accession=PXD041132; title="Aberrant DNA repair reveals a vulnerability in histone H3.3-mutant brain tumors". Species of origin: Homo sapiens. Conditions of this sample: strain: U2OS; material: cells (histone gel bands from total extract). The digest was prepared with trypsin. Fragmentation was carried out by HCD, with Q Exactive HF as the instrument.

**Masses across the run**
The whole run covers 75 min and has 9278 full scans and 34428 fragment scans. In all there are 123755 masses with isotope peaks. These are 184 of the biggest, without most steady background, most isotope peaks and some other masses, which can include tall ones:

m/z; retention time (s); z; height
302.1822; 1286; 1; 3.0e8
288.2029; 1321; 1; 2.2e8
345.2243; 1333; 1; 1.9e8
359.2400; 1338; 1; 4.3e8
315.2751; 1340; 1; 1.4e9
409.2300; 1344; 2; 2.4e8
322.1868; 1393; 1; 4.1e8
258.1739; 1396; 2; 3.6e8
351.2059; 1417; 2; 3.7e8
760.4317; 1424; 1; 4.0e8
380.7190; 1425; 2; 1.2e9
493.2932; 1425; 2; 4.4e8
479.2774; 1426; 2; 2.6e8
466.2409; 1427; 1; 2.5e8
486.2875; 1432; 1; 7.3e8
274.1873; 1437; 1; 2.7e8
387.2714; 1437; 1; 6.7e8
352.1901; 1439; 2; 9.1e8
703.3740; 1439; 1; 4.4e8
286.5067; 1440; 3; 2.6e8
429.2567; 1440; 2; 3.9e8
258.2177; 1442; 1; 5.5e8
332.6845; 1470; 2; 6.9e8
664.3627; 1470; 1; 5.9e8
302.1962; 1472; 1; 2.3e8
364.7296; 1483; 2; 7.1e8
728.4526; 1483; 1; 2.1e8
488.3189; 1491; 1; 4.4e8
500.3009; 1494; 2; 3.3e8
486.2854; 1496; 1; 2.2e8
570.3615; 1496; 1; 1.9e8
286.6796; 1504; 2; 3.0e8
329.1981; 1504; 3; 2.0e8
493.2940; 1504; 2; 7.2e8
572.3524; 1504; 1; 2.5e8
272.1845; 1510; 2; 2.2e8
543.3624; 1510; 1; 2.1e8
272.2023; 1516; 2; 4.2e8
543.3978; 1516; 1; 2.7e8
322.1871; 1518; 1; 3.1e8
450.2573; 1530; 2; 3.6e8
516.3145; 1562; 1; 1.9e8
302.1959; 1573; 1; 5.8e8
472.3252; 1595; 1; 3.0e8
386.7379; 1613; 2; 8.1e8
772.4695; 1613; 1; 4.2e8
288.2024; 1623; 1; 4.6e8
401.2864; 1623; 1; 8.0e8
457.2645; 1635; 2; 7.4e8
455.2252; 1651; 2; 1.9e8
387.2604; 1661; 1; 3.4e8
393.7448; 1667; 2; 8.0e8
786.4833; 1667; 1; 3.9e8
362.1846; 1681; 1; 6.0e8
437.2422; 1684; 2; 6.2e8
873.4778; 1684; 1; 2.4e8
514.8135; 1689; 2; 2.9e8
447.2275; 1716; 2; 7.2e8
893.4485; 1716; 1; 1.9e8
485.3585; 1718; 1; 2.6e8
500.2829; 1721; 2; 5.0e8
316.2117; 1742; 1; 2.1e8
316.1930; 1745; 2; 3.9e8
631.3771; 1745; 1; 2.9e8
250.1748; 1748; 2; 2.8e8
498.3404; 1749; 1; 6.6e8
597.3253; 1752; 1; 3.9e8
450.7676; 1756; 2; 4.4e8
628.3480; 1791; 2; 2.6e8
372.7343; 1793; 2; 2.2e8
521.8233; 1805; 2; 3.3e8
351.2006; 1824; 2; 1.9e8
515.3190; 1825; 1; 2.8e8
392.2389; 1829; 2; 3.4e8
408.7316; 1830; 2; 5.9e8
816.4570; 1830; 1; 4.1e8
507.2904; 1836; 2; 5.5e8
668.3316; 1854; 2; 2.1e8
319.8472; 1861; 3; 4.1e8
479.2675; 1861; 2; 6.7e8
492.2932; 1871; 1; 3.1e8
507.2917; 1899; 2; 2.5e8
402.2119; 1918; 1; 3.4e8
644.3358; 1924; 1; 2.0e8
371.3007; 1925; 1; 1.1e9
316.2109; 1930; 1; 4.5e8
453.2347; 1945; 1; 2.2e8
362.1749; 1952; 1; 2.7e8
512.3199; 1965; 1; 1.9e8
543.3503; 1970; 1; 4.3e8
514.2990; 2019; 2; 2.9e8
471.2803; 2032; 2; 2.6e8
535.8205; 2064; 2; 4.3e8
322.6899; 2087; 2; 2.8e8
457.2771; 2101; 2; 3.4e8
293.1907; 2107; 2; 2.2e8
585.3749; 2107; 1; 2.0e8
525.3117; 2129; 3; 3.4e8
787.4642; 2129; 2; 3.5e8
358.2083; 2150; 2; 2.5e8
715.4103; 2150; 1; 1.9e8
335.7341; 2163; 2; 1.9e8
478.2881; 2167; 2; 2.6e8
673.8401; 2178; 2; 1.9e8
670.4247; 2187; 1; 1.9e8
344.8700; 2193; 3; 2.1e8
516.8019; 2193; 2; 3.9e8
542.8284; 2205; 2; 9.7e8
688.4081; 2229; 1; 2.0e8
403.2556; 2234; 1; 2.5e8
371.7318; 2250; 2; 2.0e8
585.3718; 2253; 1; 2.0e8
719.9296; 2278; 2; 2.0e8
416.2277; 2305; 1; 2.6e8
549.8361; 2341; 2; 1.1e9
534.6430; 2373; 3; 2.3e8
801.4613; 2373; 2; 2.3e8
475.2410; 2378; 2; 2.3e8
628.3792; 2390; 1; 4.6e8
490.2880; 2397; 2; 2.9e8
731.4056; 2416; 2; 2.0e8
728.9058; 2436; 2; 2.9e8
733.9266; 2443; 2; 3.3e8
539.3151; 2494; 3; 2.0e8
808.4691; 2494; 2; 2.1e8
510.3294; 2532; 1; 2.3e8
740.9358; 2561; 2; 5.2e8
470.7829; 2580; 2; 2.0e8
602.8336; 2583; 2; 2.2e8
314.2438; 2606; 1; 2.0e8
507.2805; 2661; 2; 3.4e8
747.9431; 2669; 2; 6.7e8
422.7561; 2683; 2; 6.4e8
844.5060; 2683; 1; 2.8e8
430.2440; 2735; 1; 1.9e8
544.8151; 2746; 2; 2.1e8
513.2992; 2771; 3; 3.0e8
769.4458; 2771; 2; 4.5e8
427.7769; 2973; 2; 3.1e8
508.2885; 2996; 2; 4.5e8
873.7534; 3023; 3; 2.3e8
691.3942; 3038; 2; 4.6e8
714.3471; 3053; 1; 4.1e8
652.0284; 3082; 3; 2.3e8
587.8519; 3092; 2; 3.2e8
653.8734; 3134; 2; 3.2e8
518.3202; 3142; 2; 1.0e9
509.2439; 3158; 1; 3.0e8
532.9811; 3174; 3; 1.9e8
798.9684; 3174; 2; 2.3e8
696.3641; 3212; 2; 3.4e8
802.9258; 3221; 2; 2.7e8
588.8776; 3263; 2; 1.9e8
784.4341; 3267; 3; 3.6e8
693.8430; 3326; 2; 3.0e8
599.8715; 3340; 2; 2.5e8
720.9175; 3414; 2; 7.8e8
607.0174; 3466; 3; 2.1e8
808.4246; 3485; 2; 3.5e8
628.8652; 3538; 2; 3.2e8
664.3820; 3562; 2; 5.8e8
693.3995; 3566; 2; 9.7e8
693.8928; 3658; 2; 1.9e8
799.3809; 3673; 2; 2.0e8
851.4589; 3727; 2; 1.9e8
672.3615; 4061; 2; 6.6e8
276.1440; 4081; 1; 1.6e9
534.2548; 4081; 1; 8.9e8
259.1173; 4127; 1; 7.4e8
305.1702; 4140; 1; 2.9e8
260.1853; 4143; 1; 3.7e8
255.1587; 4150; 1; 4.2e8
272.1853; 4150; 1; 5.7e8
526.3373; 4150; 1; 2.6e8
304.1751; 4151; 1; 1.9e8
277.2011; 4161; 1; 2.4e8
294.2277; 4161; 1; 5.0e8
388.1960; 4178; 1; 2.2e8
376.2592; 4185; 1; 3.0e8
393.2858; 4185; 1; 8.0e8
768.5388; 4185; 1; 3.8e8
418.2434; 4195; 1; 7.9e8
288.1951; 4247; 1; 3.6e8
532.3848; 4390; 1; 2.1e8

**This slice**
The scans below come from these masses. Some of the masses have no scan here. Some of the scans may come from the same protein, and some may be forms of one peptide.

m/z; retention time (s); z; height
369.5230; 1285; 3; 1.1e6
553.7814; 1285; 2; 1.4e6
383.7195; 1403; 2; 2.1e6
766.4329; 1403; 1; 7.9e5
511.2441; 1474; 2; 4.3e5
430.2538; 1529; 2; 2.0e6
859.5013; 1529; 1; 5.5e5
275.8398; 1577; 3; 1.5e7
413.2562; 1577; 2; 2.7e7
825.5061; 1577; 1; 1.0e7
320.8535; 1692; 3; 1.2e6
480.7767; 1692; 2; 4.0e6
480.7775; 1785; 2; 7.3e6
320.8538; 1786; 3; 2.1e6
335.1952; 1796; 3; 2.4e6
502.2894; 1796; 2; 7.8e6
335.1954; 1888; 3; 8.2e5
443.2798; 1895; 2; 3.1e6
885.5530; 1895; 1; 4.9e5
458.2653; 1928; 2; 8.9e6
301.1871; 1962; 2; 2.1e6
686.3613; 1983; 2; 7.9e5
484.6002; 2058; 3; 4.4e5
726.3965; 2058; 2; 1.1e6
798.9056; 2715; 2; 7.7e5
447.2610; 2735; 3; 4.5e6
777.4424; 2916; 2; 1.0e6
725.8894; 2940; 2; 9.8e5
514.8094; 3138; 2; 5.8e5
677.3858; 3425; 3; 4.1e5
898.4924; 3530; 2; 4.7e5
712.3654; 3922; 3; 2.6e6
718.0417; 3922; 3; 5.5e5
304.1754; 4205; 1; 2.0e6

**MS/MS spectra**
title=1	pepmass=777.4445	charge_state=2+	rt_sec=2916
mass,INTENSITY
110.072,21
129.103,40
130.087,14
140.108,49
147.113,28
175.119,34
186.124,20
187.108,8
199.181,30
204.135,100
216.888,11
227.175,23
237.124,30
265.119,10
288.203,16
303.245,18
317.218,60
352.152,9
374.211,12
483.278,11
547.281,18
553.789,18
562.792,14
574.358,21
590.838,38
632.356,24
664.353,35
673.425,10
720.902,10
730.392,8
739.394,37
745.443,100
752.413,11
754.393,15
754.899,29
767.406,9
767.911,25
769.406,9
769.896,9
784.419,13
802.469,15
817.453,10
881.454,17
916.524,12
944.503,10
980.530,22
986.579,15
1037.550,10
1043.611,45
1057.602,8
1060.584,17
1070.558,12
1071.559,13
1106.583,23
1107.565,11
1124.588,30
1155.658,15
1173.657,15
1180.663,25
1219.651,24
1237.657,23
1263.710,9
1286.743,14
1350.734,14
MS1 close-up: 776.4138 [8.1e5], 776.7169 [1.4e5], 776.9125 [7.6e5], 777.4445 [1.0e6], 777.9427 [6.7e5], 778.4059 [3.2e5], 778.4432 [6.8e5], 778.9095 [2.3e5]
Peptide call: LLM[Oxidation]HGK[Propionyl]EVGSIIGK
Probability: 90%
Protein: Poly(rC)-binding protein 1 (PCBP1, Q15365) (or a close relative)
Fragment assignments:
110.072  Imm-H
129.103  y1-H2O
130.087  y1-NH3
147.113  y1
186.124  y2-H2O
187.108  y2-NH3
199.181  a2
204.135  y2
227.175  b2
317.218  y3
374.211  b3
553.789  b10-H2O 2+
562.792  b10 2+
574.358  y6
590.838  y11 2+
632.356  y12-CH4SO 2+
664.353  y12 2+
673.425  y7
720.902  y13 2+
745.443  precursor-CH4SO 2+
752.413  b6
802.469  y8
817.453  b7-CH4SO
881.454  b7
916.524  b8-CH4SO
980.530  b8
986.579  y9
1037.550  b9
1043.611  y10
1060.584  b10-CH4SO
1107.565  b10-NH3
1124.588  b10
1173.657  b11-CH4SO
1180.663  y11
1219.651  b11-H2O
1237.657  b11
1263.710  y12-CH4SO
1286.743  b12-CH4SO
1350.734  b12

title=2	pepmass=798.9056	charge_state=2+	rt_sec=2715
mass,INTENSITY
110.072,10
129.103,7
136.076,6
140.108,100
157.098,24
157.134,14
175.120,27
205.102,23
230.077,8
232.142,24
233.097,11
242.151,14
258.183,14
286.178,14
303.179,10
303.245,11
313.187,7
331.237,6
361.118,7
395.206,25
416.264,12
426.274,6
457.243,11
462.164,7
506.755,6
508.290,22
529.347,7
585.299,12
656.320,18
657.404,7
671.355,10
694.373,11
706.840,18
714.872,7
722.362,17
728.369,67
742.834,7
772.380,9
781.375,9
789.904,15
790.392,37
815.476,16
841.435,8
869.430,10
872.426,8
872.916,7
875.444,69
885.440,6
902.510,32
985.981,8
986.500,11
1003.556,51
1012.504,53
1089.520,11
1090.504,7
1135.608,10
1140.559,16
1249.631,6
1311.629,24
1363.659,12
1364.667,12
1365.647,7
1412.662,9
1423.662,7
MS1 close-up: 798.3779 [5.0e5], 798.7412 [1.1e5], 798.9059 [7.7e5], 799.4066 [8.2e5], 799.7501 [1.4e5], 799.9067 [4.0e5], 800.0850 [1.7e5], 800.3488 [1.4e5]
Peptide call: K[Propionyl]TGNQHFGYLYGR
Probability: 65%
Also possible: [Propionyl]-KTGNQHFGYLYGR (25%)
Protein: Nuclear protein localization protein 4 homolog (NPLOC4, Q8TAT6)
Fragment assignments (best match):
110.072  Imm-H
136.076  Imm-Y
157.134  a1
175.120  y1
232.142  y2
258.183  a2
286.178  b2
395.206  y3
457.243  b4
506.755  y8 2+
508.290  y4
585.299  b5
656.320  y11 2+
671.355  y5
706.840  y12 2+
722.362  b6
728.369  y6
789.904  precursor-H2O 2+
790.392  precursor-NH3 2+
841.435  a7
869.430  b7
875.444  y7
1012.504  y8
1089.520  b9
1140.559  y9
1311.629  y11

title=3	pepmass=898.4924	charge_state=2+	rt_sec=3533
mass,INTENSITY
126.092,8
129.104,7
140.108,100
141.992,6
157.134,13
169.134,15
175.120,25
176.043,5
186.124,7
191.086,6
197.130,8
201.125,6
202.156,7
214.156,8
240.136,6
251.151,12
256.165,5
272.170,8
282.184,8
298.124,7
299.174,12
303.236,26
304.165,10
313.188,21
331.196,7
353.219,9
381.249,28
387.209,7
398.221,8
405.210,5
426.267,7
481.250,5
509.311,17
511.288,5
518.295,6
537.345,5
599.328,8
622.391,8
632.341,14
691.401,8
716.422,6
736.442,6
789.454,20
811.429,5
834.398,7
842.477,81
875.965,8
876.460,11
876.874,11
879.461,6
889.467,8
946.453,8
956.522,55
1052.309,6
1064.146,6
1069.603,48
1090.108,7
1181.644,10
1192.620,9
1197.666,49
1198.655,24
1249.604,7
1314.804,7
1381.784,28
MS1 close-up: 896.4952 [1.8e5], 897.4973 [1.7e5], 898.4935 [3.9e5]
Peptide call: MSPVK[Propionyl]QLNPINLTER
Probability: 90%
Protein: RNA 3'-terminal phosphate cyclase (RTCA, O00442)
Fragment assignments:
169.134  internal-PV-CO
175.120  y1
191.086  a2
197.130  internal-PV
298.124  b3-H2O
304.165  y2
313.188  internal-K[Propionyl]Q
381.249  internal-PVK[Propionyl]
405.210  y3
509.311  internal-PVK[Propionyl]Q
518.295  y4
599.328  b5
632.341  y5
691.401  y11 2+
736.442  internal-PVK[Propionyl]QLN
789.454  y13 2+
811.429  b14 2+
842.477  y7
956.522  y8
1069.603  y9
1197.666  y10
1381.784  y11

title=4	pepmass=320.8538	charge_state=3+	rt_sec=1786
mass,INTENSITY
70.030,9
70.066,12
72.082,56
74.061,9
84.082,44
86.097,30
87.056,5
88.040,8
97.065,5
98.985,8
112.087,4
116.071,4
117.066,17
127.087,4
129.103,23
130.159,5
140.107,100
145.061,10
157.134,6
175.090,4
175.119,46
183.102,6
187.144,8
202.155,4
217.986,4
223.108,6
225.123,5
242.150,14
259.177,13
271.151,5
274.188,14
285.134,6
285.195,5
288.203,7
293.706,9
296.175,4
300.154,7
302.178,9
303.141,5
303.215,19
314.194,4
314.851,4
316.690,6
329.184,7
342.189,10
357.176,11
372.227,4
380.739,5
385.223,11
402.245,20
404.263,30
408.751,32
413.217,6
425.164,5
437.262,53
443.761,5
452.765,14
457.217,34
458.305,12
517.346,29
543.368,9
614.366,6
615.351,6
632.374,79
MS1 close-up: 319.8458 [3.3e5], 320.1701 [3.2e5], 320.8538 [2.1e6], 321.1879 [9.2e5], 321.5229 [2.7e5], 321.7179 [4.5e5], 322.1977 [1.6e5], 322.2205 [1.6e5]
Peptide call: SGK[Propionyl]DLTKR
Probability: 90%
Protein: Protein SET (SET, Q01105)
Fragment assignments:
74.061  Imm-T
84.082  Imm-K-NH3
86.097  Imm-L/I
88.040  Imm-D
112.087  Imm-R-NH3
117.066  a2
145.061  b2
175.119  y1
242.150  internal-GK[Propionyl]
259.177  y4 2+
300.154  internal-K[Propionyl]D
303.215  y2
314.851  precursor-H2O 3+
316.690  y5 2+
329.184  b3
357.176  internal-GK[Propionyl]D
404.263  y3
408.751  y6 2+
437.262  y7 2+
517.346  y4
614.366  y5-H2O
615.351  y5-NH3
632.374  y5

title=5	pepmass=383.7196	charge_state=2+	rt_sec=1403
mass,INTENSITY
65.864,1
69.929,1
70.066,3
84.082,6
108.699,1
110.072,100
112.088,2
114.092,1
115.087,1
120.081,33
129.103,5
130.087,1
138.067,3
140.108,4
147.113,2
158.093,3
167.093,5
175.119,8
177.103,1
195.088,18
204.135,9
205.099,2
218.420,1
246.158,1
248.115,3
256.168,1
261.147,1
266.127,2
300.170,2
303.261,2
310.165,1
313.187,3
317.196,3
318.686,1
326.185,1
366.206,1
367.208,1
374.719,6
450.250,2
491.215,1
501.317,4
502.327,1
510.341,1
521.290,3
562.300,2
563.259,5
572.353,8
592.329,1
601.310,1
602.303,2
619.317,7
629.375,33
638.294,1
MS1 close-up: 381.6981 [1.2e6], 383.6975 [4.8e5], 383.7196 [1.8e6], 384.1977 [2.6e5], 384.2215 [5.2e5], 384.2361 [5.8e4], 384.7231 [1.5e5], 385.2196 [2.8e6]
Peptide call: HGAK[Propionyl]AAR
Probability: 90%
Protein: 5'-AMP-activated protein kinase subunit beta-2 (PRKAB2, O43741)
Fragment assignments:
110.072  Imm-H
112.088  Imm-R-NH3
158.093  y1-NH3
167.093  a2
175.119  y1
195.088  b2
246.158  y2
248.115  b3-H2O
256.168  internal-AK[Propionyl]
261.147  b5 2+
266.127  b3
300.170  y3-NH3
313.187  internal-GAK[Propionyl]
317.196  y3
374.719  precursor-H2O 2+
450.250  b4
501.317  y4
521.290  b5
572.353  y5
592.329  b6
629.375  y6

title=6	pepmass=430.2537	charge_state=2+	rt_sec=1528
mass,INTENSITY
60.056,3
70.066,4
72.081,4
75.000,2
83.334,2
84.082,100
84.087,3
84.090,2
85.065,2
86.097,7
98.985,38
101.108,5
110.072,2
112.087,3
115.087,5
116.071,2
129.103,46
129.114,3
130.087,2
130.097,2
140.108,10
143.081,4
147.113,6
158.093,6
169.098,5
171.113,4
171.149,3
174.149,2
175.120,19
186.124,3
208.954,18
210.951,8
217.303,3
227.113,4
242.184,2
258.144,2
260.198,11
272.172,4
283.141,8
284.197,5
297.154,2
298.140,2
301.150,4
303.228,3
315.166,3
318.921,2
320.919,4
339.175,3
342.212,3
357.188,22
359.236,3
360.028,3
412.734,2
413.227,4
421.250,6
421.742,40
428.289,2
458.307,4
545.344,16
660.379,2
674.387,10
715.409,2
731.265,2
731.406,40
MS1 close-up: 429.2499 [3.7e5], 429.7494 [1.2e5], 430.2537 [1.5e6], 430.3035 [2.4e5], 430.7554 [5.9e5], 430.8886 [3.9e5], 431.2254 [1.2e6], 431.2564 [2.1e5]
Peptide call: KGESVK[Propionyl]R
Probability: 90%
Protein: Poly(rC)-binding protein 1 (PCBP1, Q15365)
Fragment assignments:
72.081  Imm-V
84.082  Imm-K-NH3
101.108  a1
112.087  Imm-R-NH3
129.114  Imm-R
158.093  y1-NH3
169.098  b2-NH3
175.120  y1
186.124  b2
297.154  b3-H2O
298.140  b3-NH3
315.166  b3
342.212  y2-NH3
359.236  y2
421.250  precursor-H2O 2+
421.742  precursor-NH3 2+
458.307  y3
545.344  y4
674.387  y5
731.406  y6

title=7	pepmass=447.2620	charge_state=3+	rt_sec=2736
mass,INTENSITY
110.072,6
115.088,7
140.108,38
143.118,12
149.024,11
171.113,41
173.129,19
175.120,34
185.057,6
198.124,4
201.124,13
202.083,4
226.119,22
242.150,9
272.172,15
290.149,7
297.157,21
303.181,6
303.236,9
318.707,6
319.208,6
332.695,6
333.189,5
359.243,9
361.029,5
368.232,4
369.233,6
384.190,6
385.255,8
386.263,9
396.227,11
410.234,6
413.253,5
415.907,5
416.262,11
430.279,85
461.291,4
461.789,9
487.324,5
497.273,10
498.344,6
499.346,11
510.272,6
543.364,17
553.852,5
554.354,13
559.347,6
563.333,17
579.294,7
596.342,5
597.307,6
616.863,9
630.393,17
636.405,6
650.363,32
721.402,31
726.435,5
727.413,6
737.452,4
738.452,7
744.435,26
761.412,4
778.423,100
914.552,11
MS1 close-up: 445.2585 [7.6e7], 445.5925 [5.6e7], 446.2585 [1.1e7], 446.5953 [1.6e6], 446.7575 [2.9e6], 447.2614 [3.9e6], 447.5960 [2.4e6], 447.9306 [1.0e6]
Peptide call: LSPQAVNSIAK[Propionyl]R
Probability: 90%
Protein: Sorcin (SRI, P30626)
Fragment assignments:
173.129  a2
175.120  y1
201.124  b2
297.157  internal-PQA
359.243  y2
384.190  internal-SPQA
396.227  internal-PQAV
413.253  y3-NH3
430.279  y3
497.273  b5
510.272  internal-PQAVN
543.364  y4
596.342  b6
630.393  y5
726.435  y6-H2O
727.413  y6-NH3
744.435  y6
914.552  y8

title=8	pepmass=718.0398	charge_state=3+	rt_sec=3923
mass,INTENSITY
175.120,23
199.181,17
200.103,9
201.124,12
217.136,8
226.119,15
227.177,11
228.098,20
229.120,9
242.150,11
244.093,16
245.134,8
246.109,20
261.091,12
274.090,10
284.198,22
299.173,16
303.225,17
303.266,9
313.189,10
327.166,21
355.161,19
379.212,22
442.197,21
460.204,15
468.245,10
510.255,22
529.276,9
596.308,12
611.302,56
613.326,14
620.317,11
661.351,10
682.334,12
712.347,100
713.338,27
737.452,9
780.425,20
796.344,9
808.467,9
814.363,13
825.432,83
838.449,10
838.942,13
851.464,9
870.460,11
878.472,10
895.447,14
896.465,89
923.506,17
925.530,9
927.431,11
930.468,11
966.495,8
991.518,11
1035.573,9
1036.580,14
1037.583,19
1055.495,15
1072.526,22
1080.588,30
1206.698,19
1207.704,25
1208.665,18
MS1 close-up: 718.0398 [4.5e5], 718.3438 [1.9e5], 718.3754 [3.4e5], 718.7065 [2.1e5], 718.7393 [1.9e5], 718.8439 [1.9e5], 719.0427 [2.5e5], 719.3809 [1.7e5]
Peptide call: SGTVDP[Oxidation]QELQK[Propionyl]ALTTMGFR with an M+1 precursor
Probability: 40%
Protein: Sorcin (SRI, P30626), if the peptide is right
Fragment assignments:
175.120  y1
201.124  internal-TV
228.098  b3-H2O
242.150  internal-LQ
246.109  b3
313.189  internal-QK[Propionyl]
327.166  b4-H2O
379.212  y3
442.197  b5-H2O
460.204  b5
510.255  y4
596.308  y10-NH3 2+
611.302  y5
712.347  y6
825.432  y7
878.472  y8-H2O
895.447  y15-NH3 2+
896.465  y8
1080.588  y9
1208.665  y10

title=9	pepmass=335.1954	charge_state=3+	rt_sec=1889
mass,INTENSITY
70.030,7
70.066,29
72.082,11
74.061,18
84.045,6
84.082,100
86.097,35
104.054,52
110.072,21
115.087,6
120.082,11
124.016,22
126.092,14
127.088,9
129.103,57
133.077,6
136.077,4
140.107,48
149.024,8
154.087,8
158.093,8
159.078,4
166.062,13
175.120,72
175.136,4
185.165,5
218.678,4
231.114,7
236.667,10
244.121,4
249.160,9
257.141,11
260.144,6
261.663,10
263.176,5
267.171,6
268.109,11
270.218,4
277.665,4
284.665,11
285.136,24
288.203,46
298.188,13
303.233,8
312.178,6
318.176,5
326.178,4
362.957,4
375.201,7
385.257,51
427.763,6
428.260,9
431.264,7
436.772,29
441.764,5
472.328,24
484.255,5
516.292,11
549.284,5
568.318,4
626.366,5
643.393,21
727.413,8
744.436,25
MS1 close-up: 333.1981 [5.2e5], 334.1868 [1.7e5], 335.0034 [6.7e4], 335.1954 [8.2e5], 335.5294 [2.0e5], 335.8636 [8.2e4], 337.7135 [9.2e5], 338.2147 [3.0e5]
Peptide call: MKTGNK[Propionyl]IR
Probability: 90%
Protein: Putative ribosomal protein eL39-like 5 (RPL39P5, Q59GN2) (or a close relative)
Fragment assignments:
74.061  Imm-T
84.082  Imm-K-NH3
86.097  Imm-L/I
104.054  Imm-M
158.093  y1-NH3
175.120  y1
236.667  y3 2+
260.144  b2
288.203  y2
427.763  y7-H2O 2+
428.260  y7-NH3 2+
436.772  y7 2+
472.328  y3
626.366  y5-NH3
643.393  y5
727.413  y6-NH3
744.436  y6

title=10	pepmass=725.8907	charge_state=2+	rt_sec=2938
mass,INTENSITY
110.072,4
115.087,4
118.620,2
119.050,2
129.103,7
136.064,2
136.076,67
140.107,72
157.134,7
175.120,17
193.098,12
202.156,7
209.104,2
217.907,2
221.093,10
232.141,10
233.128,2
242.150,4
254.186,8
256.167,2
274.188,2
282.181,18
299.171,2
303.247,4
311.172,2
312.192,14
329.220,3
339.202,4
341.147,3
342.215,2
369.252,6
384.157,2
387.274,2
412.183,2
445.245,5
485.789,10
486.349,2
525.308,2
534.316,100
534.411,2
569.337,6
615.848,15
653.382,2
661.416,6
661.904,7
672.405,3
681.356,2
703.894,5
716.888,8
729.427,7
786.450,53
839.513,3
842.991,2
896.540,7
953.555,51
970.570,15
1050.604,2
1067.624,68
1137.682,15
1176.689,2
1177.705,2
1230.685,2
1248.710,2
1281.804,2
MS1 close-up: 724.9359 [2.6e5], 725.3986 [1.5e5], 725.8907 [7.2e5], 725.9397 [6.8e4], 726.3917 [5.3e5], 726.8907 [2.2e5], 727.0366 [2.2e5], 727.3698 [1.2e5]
Peptide call: GYYPK[Propionyl]GGGEVIVR
Probability: 90%
Protein: RNA 3'-terminal phosphate cyclase (RTCA, O00442)
Fragment assignments:
136.076  Imm-Y
175.120  y1
193.098  a2
221.093  b2
242.150  internal-K[Propionyl]G
254.186  internal-PK[Propionyl]-CO
274.188  y2
282.181  internal-PK[Propionyl]
299.171  internal-K[Propionyl]GG
339.202  internal-PK[Propionyl]G
384.157  b3
387.274  y3
445.245  internal-YPK[Propionyl]
485.789  y9 2+
525.308  y10-H2O 2+
534.316  y10 2+
615.848  y11 2+
672.405  y6
716.888  precursor-H2O 2+
729.427  y7
786.450  y8
970.570  y9
1050.604  y10-NH3
1067.624  y10
1230.685  y11

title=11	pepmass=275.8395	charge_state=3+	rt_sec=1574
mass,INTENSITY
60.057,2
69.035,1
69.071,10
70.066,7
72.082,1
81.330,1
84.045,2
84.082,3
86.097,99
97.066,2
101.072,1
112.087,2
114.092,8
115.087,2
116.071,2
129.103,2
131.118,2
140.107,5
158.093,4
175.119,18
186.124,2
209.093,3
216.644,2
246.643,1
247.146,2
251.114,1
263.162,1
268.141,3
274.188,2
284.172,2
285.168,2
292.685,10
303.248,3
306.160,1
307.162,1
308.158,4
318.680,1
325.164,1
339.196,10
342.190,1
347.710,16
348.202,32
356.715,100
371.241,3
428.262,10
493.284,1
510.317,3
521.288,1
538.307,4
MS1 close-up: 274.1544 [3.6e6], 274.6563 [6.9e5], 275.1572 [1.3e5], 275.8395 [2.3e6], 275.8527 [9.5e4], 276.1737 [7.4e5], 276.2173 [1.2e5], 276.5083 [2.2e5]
Peptide call: IQRGPVR
Probability: 90%
Also possible: LQRGPVR (5%)
Protein: Small ribosomal subunit protein eS17 (RPS17, P08708) (or a close relative)
Fragment assignments (best match):
70.066  Imm-P
72.082  Imm-V
84.045  Imm-Q-NH3
86.097  Imm-L/I
101.072  Imm-Q
112.087  Imm-R-NH3
158.093  y1-NH3
175.119  y1
186.124  y3 2+
274.188  y2
284.172  y5-NH3 2+
285.168  internal-QR
292.685  y5 2+
342.190  internal-QRG
348.202  y6-NH3 2+
356.715  y6 2+
371.241  y3
428.262  y4

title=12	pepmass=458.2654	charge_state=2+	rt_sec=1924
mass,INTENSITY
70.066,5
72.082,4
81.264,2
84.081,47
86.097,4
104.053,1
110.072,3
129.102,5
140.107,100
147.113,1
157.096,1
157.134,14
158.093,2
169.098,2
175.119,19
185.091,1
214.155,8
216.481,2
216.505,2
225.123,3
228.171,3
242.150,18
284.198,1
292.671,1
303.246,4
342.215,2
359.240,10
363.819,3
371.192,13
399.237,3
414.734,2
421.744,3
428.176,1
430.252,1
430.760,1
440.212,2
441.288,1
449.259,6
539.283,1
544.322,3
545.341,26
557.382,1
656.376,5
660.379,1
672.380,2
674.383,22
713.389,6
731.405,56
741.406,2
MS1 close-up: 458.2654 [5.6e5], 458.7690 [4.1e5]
Against scan 6, this peptide measures about 56.02 Da heavier. Shared peaks include scan 6's y1, y2, y4, y5 and y6. Moved by the same mass: scan 6's b2 to 242.150, b3 to 371.192.
Peptide call: K[Propionyl]GESVK[Propionyl]R
Probability: 75%
Also possible: [Propionyl]-KGESVK[Propionyl]R (15%)
Protein: Poly(rC)-binding protein 1 (PCBP1, Q15365)
Fragment assignments (best match):
72.082  Imm-V
157.134  a1
158.093  y1-NH3
175.119  y1
214.155  a2
225.123  b2-NH3
242.150  b2
284.198  internal-VK[Propionyl]
342.215  y2-NH3
359.240  y2
371.192  b3
440.212  b4-H2O
449.259  precursor-H2O 2+
539.283  b5-H2O
545.341  y4
656.376  y5-H2O
674.383  y5
713.389  y6-H2O
731.405  y6

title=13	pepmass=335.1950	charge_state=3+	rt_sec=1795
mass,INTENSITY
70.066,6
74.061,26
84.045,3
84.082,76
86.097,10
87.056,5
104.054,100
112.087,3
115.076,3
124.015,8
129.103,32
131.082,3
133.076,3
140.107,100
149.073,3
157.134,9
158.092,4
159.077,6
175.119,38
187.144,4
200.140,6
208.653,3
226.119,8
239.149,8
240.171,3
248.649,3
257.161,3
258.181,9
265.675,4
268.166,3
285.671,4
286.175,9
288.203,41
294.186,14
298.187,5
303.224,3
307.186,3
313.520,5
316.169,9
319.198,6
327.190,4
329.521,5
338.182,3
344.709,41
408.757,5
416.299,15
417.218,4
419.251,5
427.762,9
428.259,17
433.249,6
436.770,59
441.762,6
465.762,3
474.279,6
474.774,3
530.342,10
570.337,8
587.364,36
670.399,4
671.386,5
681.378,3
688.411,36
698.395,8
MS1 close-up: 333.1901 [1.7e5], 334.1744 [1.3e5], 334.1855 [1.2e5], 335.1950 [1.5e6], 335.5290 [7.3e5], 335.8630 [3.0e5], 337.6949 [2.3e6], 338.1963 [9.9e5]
The same precursor as scan 9, but 2 min earlier. A modification may sit on another residue here, which would move the fragments between the two sites. Shared peaks include scan 9's y1, y2 and y7 2+.
Peptide call: MK[Propionyl]TGNKIR
Probability: 90%
Protein: Putative ribosomal protein eL39-like 5 (RPL39P5, Q59GN2) (or a close relative)
Fragment assignments:
74.061  Imm-T
84.082  Imm-K-NH3
86.097  Imm-L/I
87.056  Imm-N
104.054  Imm-M
112.087  Imm-R-NH3
131.082  internal-TG-CO
158.092  y1-NH3
159.077  internal-TG
175.119  y1
200.140  y3-NH3 2+
208.653  y3 2+
257.161  y4-NH3 2+
258.181  internal-K[Propionyl]T-CO
265.675  y4 2+
268.166  internal-K[Propionyl]T-H2O
285.671  y5-NH3 2+
286.175  internal-K[Propionyl]T
288.203  y2
294.186  y5 2+
316.169  b2
329.521  precursor-NH3 3+
344.709  y6 2+
416.299  y3
417.218  b3
427.762  y7-H2O 2+
428.259  y7-NH3 2+
436.770  y7 2+
530.342  y4
570.337  y5-NH3
587.364  y5
670.399  y6-H2O
671.386  y6-NH3
688.411  y6

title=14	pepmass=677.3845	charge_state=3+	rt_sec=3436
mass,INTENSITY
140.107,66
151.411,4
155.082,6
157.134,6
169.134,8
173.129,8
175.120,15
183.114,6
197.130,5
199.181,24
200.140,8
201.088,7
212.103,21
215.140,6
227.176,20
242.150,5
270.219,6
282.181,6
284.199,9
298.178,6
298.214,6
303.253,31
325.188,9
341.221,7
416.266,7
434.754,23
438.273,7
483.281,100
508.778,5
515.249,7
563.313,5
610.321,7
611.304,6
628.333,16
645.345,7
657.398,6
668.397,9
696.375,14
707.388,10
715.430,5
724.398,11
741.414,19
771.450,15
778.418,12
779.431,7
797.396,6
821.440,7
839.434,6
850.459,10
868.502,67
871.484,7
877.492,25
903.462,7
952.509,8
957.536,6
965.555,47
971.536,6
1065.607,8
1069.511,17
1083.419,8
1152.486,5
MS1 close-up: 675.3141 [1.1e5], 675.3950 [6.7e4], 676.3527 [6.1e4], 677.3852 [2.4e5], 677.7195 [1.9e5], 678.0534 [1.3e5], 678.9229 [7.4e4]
Peptide call: ILSAENIPNLPPGGGLAGK[Propionyl]R
Probability: 90%
Protein: Protein phosphatase 1B (PPM1B, O75688)
Fragment assignments:
155.082  internal-PG
175.120  y1
199.181  a2
201.088  internal-AE
212.103  internal-PN
227.176  b2
242.150  internal-GK[Propionyl]
325.188  internal-NIP
416.266  y3
434.754  y9 2+
438.273  internal-IPNL
483.281  y10 2+
610.321  b6-H2O
611.304  b6-NH3
628.333  b6
657.398  y6
724.398  b7-NH3
741.414  b7
771.450  y8
821.440  b8-NH3
850.459  y17-NH3 2+
868.502  y9
952.509  b9
965.555  y10
1065.607  b10

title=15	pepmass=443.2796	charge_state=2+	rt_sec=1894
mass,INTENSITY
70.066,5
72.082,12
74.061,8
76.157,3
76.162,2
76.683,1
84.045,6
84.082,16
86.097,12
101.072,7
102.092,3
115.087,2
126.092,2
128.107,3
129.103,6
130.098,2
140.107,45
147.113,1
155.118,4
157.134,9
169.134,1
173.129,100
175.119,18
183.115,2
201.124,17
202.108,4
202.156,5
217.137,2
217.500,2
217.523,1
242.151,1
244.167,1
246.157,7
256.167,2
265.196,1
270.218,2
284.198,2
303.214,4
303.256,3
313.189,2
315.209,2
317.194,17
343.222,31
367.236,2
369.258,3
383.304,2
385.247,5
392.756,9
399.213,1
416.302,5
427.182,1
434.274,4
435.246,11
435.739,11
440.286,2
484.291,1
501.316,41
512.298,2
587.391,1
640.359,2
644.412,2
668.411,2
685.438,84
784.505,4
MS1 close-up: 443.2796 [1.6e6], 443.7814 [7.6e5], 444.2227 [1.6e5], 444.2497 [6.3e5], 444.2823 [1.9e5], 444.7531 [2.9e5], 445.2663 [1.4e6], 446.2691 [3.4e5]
Peptide call: TVK[Propionyl]K[Propionyl]AAR
Probability: 90%
Protein: Small ribosomal subunit protein eS17 (RPS17, P08708)
Fragment assignments:
72.082  Imm-V
74.061  a1
173.129  a2
175.119  y1
183.115  b2-H2O
201.124  b2
246.157  y2
256.167  internal-K[Propionyl]A
284.198  internal-VK[Propionyl]
317.194  y3
343.222  y5 2+
367.236  b3-H2O
385.247  b3
392.756  y6 2+
434.274  precursor-H2O 2+
440.286  internal-K[Propionyl]K[Propionyl]A
484.291  y4-NH3
501.316  y4
668.411  y5-NH3
685.438  y5
784.505  y6

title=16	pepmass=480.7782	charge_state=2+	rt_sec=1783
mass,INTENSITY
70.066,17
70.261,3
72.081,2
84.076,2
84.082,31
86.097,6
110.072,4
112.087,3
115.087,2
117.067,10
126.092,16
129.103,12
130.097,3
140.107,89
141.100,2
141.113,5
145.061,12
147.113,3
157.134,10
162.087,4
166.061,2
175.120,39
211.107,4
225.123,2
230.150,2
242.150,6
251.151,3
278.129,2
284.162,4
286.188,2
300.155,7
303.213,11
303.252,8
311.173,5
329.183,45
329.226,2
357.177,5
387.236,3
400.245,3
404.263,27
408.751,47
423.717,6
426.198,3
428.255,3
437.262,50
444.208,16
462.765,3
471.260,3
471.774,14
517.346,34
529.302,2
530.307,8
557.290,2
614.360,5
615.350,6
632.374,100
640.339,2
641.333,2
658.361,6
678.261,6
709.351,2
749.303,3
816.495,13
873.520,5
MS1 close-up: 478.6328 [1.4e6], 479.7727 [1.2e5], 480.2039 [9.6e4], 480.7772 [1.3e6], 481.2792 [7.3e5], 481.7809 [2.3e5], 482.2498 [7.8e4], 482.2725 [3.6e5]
The same neutral mass as scan 4, in a different charge state and at about the same time. Recurring here: scan 4's b3, y1, y2, y3, y4, y5, y6 2+ and y7 2+.
Peptide call: SGK[Propionyl]DLTKR
Probability: 90%
Protein: Protein SET (SET, Q01105)
Fragment assignments:
84.082  Imm-K-NH3
86.097  Imm-L/I
112.087  Imm-R-NH3
117.067  a2
145.061  b2
175.120  y1
230.150  internal-TK
242.150  internal-GK[Propionyl]
286.188  y2-NH3
300.155  internal-K[Propionyl]D
303.213  y2
311.173  b3-H2O
329.183  b3
357.177  internal-GK[Propionyl]D
387.236  y3-NH3
404.263  y3
408.751  y6 2+
426.198  b4-H2O
428.255  y7-H2O 2+
437.262  y7 2+
444.208  b4
471.774  precursor-H2O 2+
517.346  y4
529.302  a5
557.290  b5
614.360  y5-H2O
615.350  y5-NH3
632.374  y5
816.495  y6
873.520  y7

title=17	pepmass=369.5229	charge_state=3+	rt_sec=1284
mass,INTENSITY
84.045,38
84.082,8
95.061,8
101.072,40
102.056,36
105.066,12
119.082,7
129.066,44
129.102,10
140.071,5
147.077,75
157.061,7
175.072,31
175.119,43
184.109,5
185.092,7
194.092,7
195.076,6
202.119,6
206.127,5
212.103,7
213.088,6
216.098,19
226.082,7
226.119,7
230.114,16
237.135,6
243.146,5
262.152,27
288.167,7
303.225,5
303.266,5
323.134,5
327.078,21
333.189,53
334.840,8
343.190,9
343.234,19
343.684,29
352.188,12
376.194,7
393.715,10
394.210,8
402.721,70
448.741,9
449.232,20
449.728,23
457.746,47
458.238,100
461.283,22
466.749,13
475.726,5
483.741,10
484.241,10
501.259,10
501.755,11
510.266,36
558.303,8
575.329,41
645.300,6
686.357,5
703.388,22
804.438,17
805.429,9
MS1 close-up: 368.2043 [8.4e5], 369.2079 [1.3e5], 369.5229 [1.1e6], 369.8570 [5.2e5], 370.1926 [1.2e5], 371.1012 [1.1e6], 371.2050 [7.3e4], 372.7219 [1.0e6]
Peptide call: SSQTQNKASR
Probability: 99%
Protein: Protein SET (SET, Q01105) (or a close relative)
Fragment assignments:
84.045  Imm-Q-NH3
84.082  Imm-K-NH3
101.072  Imm-Q
147.077  a2
157.061  b2-H2O
175.072  b2
175.119  y1
202.119  internal-QT-CO
212.103  internal-QT-H2O
216.098  internal-SQ
230.114  internal-QT
243.146  internal-NK
262.152  y2
288.167  y5 2+
333.189  y3
343.190  y6-H2O 2+
343.684  y6-NH3 2+
393.715  y7-H2O 2+
394.210  y7-NH3 2+
402.721  y7 2+
457.746  y8-H2O 2+
458.238  y8-NH3 2+
461.283  y4
466.749  y8 2+
501.259  y9-H2O 2+
501.755  y9-NH3 2+
510.266  y9 2+
558.303  y5-NH3
575.329  y5
686.357  y6-NH3
703.388  y6
804.438  y7

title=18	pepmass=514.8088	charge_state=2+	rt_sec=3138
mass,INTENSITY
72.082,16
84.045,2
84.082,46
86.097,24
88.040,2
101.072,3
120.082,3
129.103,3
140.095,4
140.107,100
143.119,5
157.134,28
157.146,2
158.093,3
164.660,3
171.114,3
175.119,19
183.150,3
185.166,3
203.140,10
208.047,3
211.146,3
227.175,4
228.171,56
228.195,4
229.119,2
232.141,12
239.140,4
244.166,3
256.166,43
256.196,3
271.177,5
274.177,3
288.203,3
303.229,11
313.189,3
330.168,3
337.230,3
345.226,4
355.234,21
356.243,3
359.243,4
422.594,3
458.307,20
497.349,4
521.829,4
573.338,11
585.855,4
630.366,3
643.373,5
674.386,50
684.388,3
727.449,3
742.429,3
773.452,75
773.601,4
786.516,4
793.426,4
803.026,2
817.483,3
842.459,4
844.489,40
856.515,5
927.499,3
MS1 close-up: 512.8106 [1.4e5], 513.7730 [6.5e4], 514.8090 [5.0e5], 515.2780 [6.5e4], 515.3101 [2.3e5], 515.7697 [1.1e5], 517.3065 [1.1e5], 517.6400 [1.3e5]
Peptide call: K[Propionyl]AVTDLLGR
Probability: 90%
Protein: Actin nucleation-promoting factor WASL (WASL, O00401)
Fragment assignments:
72.082  Imm-V
86.097  Imm-L/I
88.040  Imm-D
143.119  internal-AV-CO
157.134  a1
158.093  y1-NH3
171.114  internal-AV
175.119  y1
227.175  internal-LL
228.171  a2
229.119  internal-DL
232.141  y2
239.140  b2-NH3
256.166  b2
330.168  internal-TDL
345.226  y3
355.234  b3
458.307  y4
573.338  y5
674.386  y6
684.388  b6
773.452  y7
844.489  y8

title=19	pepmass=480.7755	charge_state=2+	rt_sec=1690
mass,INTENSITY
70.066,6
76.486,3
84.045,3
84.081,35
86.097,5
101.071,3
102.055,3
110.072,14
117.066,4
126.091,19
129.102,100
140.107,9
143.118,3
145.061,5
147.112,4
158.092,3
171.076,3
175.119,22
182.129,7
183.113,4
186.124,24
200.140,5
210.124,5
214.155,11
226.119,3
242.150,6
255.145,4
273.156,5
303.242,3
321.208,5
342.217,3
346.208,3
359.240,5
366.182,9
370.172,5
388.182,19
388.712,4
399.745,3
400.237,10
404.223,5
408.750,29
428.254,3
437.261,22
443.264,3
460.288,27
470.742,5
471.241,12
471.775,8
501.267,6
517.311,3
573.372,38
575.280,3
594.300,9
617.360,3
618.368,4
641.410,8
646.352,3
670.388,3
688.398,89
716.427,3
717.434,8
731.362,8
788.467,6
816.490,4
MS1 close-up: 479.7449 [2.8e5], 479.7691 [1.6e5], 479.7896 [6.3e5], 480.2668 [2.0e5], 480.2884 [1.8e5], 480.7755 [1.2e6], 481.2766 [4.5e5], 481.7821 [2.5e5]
The same neutral mass as scan 4, in a different charge state, but 2 min earlier. A modification may sit on another residue here, which would move the fragments between the two sites. The peaks in common include scan 4's b2, y1, y6 2+ and y7 2+.
Peptide call: SGKDLTK[Propionyl]R
Probability: 90%
Protein: Protein SET (SET, Q01105)
Fragment assignments:
84.081  Imm-K-NH3
86.097  Imm-L/I
117.066  a2
145.061  b2
158.092  y1-NH3
175.119  y1
186.124  internal-GK
255.145  b3-H2O
273.156  b3
342.217  y2-NH3
359.240  y2
370.172  b4-H2O
388.182  b4
399.745  y6-H2O 2+
400.237  y6-NH3 2+
408.750  y6 2+
428.254  y7-H2O 2+
437.261  y7 2+
443.264  y3-NH3
460.288  y3
471.775  precursor-H2O 2+
501.267  b5
573.372  y4
670.388  y5-H2O
688.398  y5
816.490  y6

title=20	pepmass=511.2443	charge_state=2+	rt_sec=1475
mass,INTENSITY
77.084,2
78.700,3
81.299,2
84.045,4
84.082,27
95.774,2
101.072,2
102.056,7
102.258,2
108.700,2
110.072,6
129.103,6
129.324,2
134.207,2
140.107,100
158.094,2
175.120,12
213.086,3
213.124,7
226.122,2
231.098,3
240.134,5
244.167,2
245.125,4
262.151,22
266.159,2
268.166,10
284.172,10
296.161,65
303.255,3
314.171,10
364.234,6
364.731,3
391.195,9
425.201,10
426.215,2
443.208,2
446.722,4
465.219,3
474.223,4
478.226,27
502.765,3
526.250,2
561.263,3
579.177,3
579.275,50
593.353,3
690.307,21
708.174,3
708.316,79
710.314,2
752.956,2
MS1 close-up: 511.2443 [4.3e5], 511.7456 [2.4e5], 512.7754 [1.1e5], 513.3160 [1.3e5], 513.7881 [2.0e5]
Peptide call: EK[Propionyl]ETSESR
Probability: 90%
Protein: Band 4.1-like protein 2 (EPB41L2, O43491)
Fragment assignments:
84.045  Imm-E-H2O
102.056  a1
158.094  y1-NH3
175.120  y1
213.086  internal-ET-H2O
231.098  internal-ET
245.125  y2-NH3
262.151  y2
296.161  b2-H2O
314.171  b2
391.195  y3
425.201  b3-H2O
446.722  y7 2+
478.226  y4
526.250  b4-H2O
561.263  y5-H2O
579.275  y5
690.307  y6-H2O
708.316  y6

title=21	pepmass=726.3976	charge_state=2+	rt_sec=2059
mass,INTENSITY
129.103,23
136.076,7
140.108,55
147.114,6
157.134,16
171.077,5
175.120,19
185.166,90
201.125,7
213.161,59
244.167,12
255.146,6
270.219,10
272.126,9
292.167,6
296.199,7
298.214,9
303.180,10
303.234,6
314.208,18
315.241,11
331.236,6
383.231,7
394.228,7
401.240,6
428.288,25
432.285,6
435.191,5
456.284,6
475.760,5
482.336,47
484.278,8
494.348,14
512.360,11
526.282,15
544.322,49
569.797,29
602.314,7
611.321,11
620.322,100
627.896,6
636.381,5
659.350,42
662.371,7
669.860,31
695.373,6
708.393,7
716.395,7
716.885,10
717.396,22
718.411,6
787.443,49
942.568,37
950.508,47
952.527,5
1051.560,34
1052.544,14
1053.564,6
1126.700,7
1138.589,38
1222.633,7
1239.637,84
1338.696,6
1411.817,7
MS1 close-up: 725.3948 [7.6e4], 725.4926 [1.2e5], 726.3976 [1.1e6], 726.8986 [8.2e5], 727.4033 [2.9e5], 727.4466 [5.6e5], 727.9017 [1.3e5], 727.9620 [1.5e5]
Peptide call: IVTSTYKDGK[Propionyl]GAR
Probability: 90%
Protein: Cathepsin Z (CTSZ, Q9UBR2)
Fragment assignments:
136.076  Imm-Y
175.120  y1
185.166  a2
201.125  internal-VT
213.161  b2
292.167  internal-YK
296.199  b3-H2O
303.180  y3
314.208  b3
383.231  b4-H2O
394.228  y7 2+
401.240  b4
475.760  y8 2+
484.278  b5-H2O
526.282  y9 2+
544.322  y5
569.797  y10 2+
611.321  y11-H2O 2+
620.322  y11 2+
659.350  y6
669.860  y12 2+
717.396  precursor-H2O 2+
787.443  y7
950.508  y8
1051.560  y9
1138.589  y10
1239.637  y11
1338.696  y12

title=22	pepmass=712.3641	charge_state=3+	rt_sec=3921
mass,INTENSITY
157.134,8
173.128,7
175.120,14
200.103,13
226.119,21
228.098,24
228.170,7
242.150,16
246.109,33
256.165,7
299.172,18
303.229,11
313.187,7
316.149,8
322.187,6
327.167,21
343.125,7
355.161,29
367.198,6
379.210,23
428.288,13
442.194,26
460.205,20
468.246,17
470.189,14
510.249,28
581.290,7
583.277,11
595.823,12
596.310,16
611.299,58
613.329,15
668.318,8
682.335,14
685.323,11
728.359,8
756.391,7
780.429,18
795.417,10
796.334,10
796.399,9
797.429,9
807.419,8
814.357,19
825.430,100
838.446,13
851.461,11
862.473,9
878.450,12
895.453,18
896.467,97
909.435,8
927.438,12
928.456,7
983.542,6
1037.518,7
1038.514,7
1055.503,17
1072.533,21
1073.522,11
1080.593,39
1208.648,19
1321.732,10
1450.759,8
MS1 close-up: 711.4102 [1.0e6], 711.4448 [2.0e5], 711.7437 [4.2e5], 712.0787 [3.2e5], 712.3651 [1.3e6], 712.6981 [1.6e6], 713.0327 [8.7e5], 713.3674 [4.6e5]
Peptide call: SGTVDPQELQK[Propionyl]ALTTMGFR
Probability: 90%
Protein: Sorcin (SRI, P30626)
Fragment assignments:
175.120  y1
226.119  internal-PQ
228.098  b3-H2O
228.170  internal-K[Propionyl]A-CO
242.150  internal-LQ
246.109  b3
256.165  internal-K[Propionyl]A
313.187  internal-QK[Propionyl]
316.149  internal-TVD
322.187  y2
327.167  b4-H2O
355.161  internal-PQE
379.210  y3
442.194  b5-H2O
460.205  b5
468.246  internal-PQEL
470.189  internal-DPQE
510.249  y4
595.823  y10-H2O 2+
596.310  y10-NH3 2+
611.299  y5
685.323  b7
780.429  internal-PQELQK[Propionyl]
807.419  y7-H2O
814.357  b8
825.430  y7
838.446  y14 2+
878.450  y8-H2O
896.467  y8
909.435  b9-H2O
927.438  b9
1055.503  b10
1080.593  y9
1208.648  y10
1321.732  y11

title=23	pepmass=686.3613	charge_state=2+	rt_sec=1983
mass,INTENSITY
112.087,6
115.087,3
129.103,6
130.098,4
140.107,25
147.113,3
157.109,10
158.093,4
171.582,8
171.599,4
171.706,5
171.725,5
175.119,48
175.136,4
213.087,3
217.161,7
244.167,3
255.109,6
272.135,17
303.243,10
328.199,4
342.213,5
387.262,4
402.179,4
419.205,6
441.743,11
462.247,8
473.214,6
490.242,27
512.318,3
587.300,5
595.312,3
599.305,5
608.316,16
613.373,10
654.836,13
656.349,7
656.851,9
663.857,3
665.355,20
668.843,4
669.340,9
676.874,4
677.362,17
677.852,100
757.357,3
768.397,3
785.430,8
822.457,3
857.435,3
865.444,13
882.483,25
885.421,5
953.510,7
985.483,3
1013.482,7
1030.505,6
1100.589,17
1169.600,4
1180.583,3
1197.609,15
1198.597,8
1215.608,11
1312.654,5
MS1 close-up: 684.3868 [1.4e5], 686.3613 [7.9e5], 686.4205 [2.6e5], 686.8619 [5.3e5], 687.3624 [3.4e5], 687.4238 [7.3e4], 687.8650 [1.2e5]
Peptide call: RDFAPPGQQK[Lactyl]R
Probability: 75%
Protein: Voltage-gated monoatomic cation channel TMEM109 (TMEM109, Q9BVC6), if the peptide is right
Fragment assignments:
112.087  Imm-R-NH3
157.109  y1-H2O
158.093  y1-NH3
175.119  y1
255.109  b2-NH3
272.135  b2
402.179  b3-NH3
419.205  b3
441.743  y7 2+
462.247  a4
473.214  b4-NH3
490.242  b4
587.300  b5
599.305  b10 2+
608.316  y10 2+
677.362  precursor-H2O 2+
677.852  precursor-NH3 2+
768.397  y6-NH3
785.430  y6
865.444  y7-NH3
882.483  y7
953.510  y8
1100.589  y9
1180.583  b10-NH3
1197.609  b10
1198.597  y10-NH3
1215.608  y10

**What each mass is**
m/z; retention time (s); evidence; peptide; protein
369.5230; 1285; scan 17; SSQTQNKASR; SET (or a close relative)
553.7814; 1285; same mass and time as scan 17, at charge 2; SSQTQNKASR; SET (or a close relative)
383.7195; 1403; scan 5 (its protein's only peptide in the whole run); HGAK[Propionyl]AAR; PRKAB2 (rests on one peptide)
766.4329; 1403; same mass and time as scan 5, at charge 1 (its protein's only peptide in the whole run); HGAK[Propionyl]AAR; PRKAB2 (rests on one peptide)
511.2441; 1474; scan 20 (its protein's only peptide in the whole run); EK[Propionyl]ETSESR; EPB41L2 (rests on one peptide)
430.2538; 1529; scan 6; KGESVK[Propionyl]R; PCBP1
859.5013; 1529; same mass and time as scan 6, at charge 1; KGESVK[Propionyl]R; PCBP1
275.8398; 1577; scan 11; IQRGPVR; RPS17 (or a close relative)
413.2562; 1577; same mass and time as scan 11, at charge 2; IQRGPVR; RPS17 (or a close relative)
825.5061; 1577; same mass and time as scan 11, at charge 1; IQRGPVR; RPS17 (or a close relative)
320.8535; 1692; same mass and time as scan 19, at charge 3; SGKDLTK[Propionyl]R; SET
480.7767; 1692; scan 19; SGKDLTK[Propionyl]R; SET
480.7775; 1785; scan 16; SGK[Propionyl]DLTKR; SET
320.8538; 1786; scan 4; SGK[Propionyl]DLTKR; SET
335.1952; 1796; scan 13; MK[Propionyl]TGNKIR; RPL39P5 (or a close relative)
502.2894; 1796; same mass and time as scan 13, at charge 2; MK[Propionyl]TGNKIR; RPL39P5 (or a close relative)
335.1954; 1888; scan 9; MKTGNK[Propionyl]IR; RPL39P5 (or a close relative)
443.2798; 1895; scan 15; TVK[Propionyl]K[Propionyl]AAR; RPS17
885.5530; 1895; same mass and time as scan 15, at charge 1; TVK[Propionyl]K[Propionyl]AAR; RPS17
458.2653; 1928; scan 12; K[Propionyl]GESVK[Propionyl]R (site uncertain); PCBP1
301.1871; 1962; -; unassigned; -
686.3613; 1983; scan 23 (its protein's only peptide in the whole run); RDFAPPGQQK[Lactyl]R (uncertain); TMEM109, if the peptide is right (rests on one peptide)
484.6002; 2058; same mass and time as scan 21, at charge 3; IVTSTYKDGK[Propionyl]GAR; CTSZ
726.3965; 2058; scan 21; IVTSTYKDGK[Propionyl]GAR; CTSZ
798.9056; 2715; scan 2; K[Propionyl]TGNQHFGYLYGR (site uncertain); NPLOC4
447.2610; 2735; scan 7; LSPQAVNSIAK[Propionyl]R; SRI
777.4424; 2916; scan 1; LLM[Oxidation]HGK[Propionyl]EVGSIIGK; PCBP1 (or a close relative)
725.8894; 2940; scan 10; GYYPK[Propionyl]GGGEVIVR; RTCA
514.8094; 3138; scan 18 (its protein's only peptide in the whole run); K[Propionyl]AVTDLLGR; WASL (rests on one peptide)
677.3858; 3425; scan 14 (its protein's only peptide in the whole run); ILSAENIPNLPPGGGLAGK[Propionyl]R; PPM1B (rests on one peptide)
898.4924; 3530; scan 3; MSPVK[Propionyl]QLNPINLTER; RTCA
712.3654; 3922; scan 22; SGTVDPQELQK[Propionyl]ALTTMGFR; SRI
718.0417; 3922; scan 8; SGTVDP[Oxidation]QELQK[Propionyl]ALTTMGFR with an M+1 precursor (only a guess); SRI, if the peptide is right
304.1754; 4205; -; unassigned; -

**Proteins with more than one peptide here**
- Scans 1, 6 and 12: 2 peptides of Poly(rC)-binding protein 1 (PCBP1, Q15365). These scans cover residues 18-38 of its 356 residues. 1 of the peptides could also come from a close relative.
- Scans 3 and 10: 2 peptides of RNA 3'-terminal phosphate cyclase (RTCA, O00442). These scans cover residues 159-186 of its 366 residues.
- Scans 4, 16, 17 and 19: 2 peptides of Protein SET (SET, Q01105). These scans cover residues 175-192 of its 290 residues. 1 of the peptides could also come from a close relative.
- Scans 7 and 22: 2 peptides of Sorcin (SRI, P30626). These scans cover residues 117-147 of its 198 residues. Scan 8 may belong here too.
- Scans 11 and 15: 2 peptides of Small ribosomal subunit protein eS17 (RPS17, P08708). These scans cover residues 8-14 and 61-67 of its 135 residues. 1 of the peptides could also come from a close relative.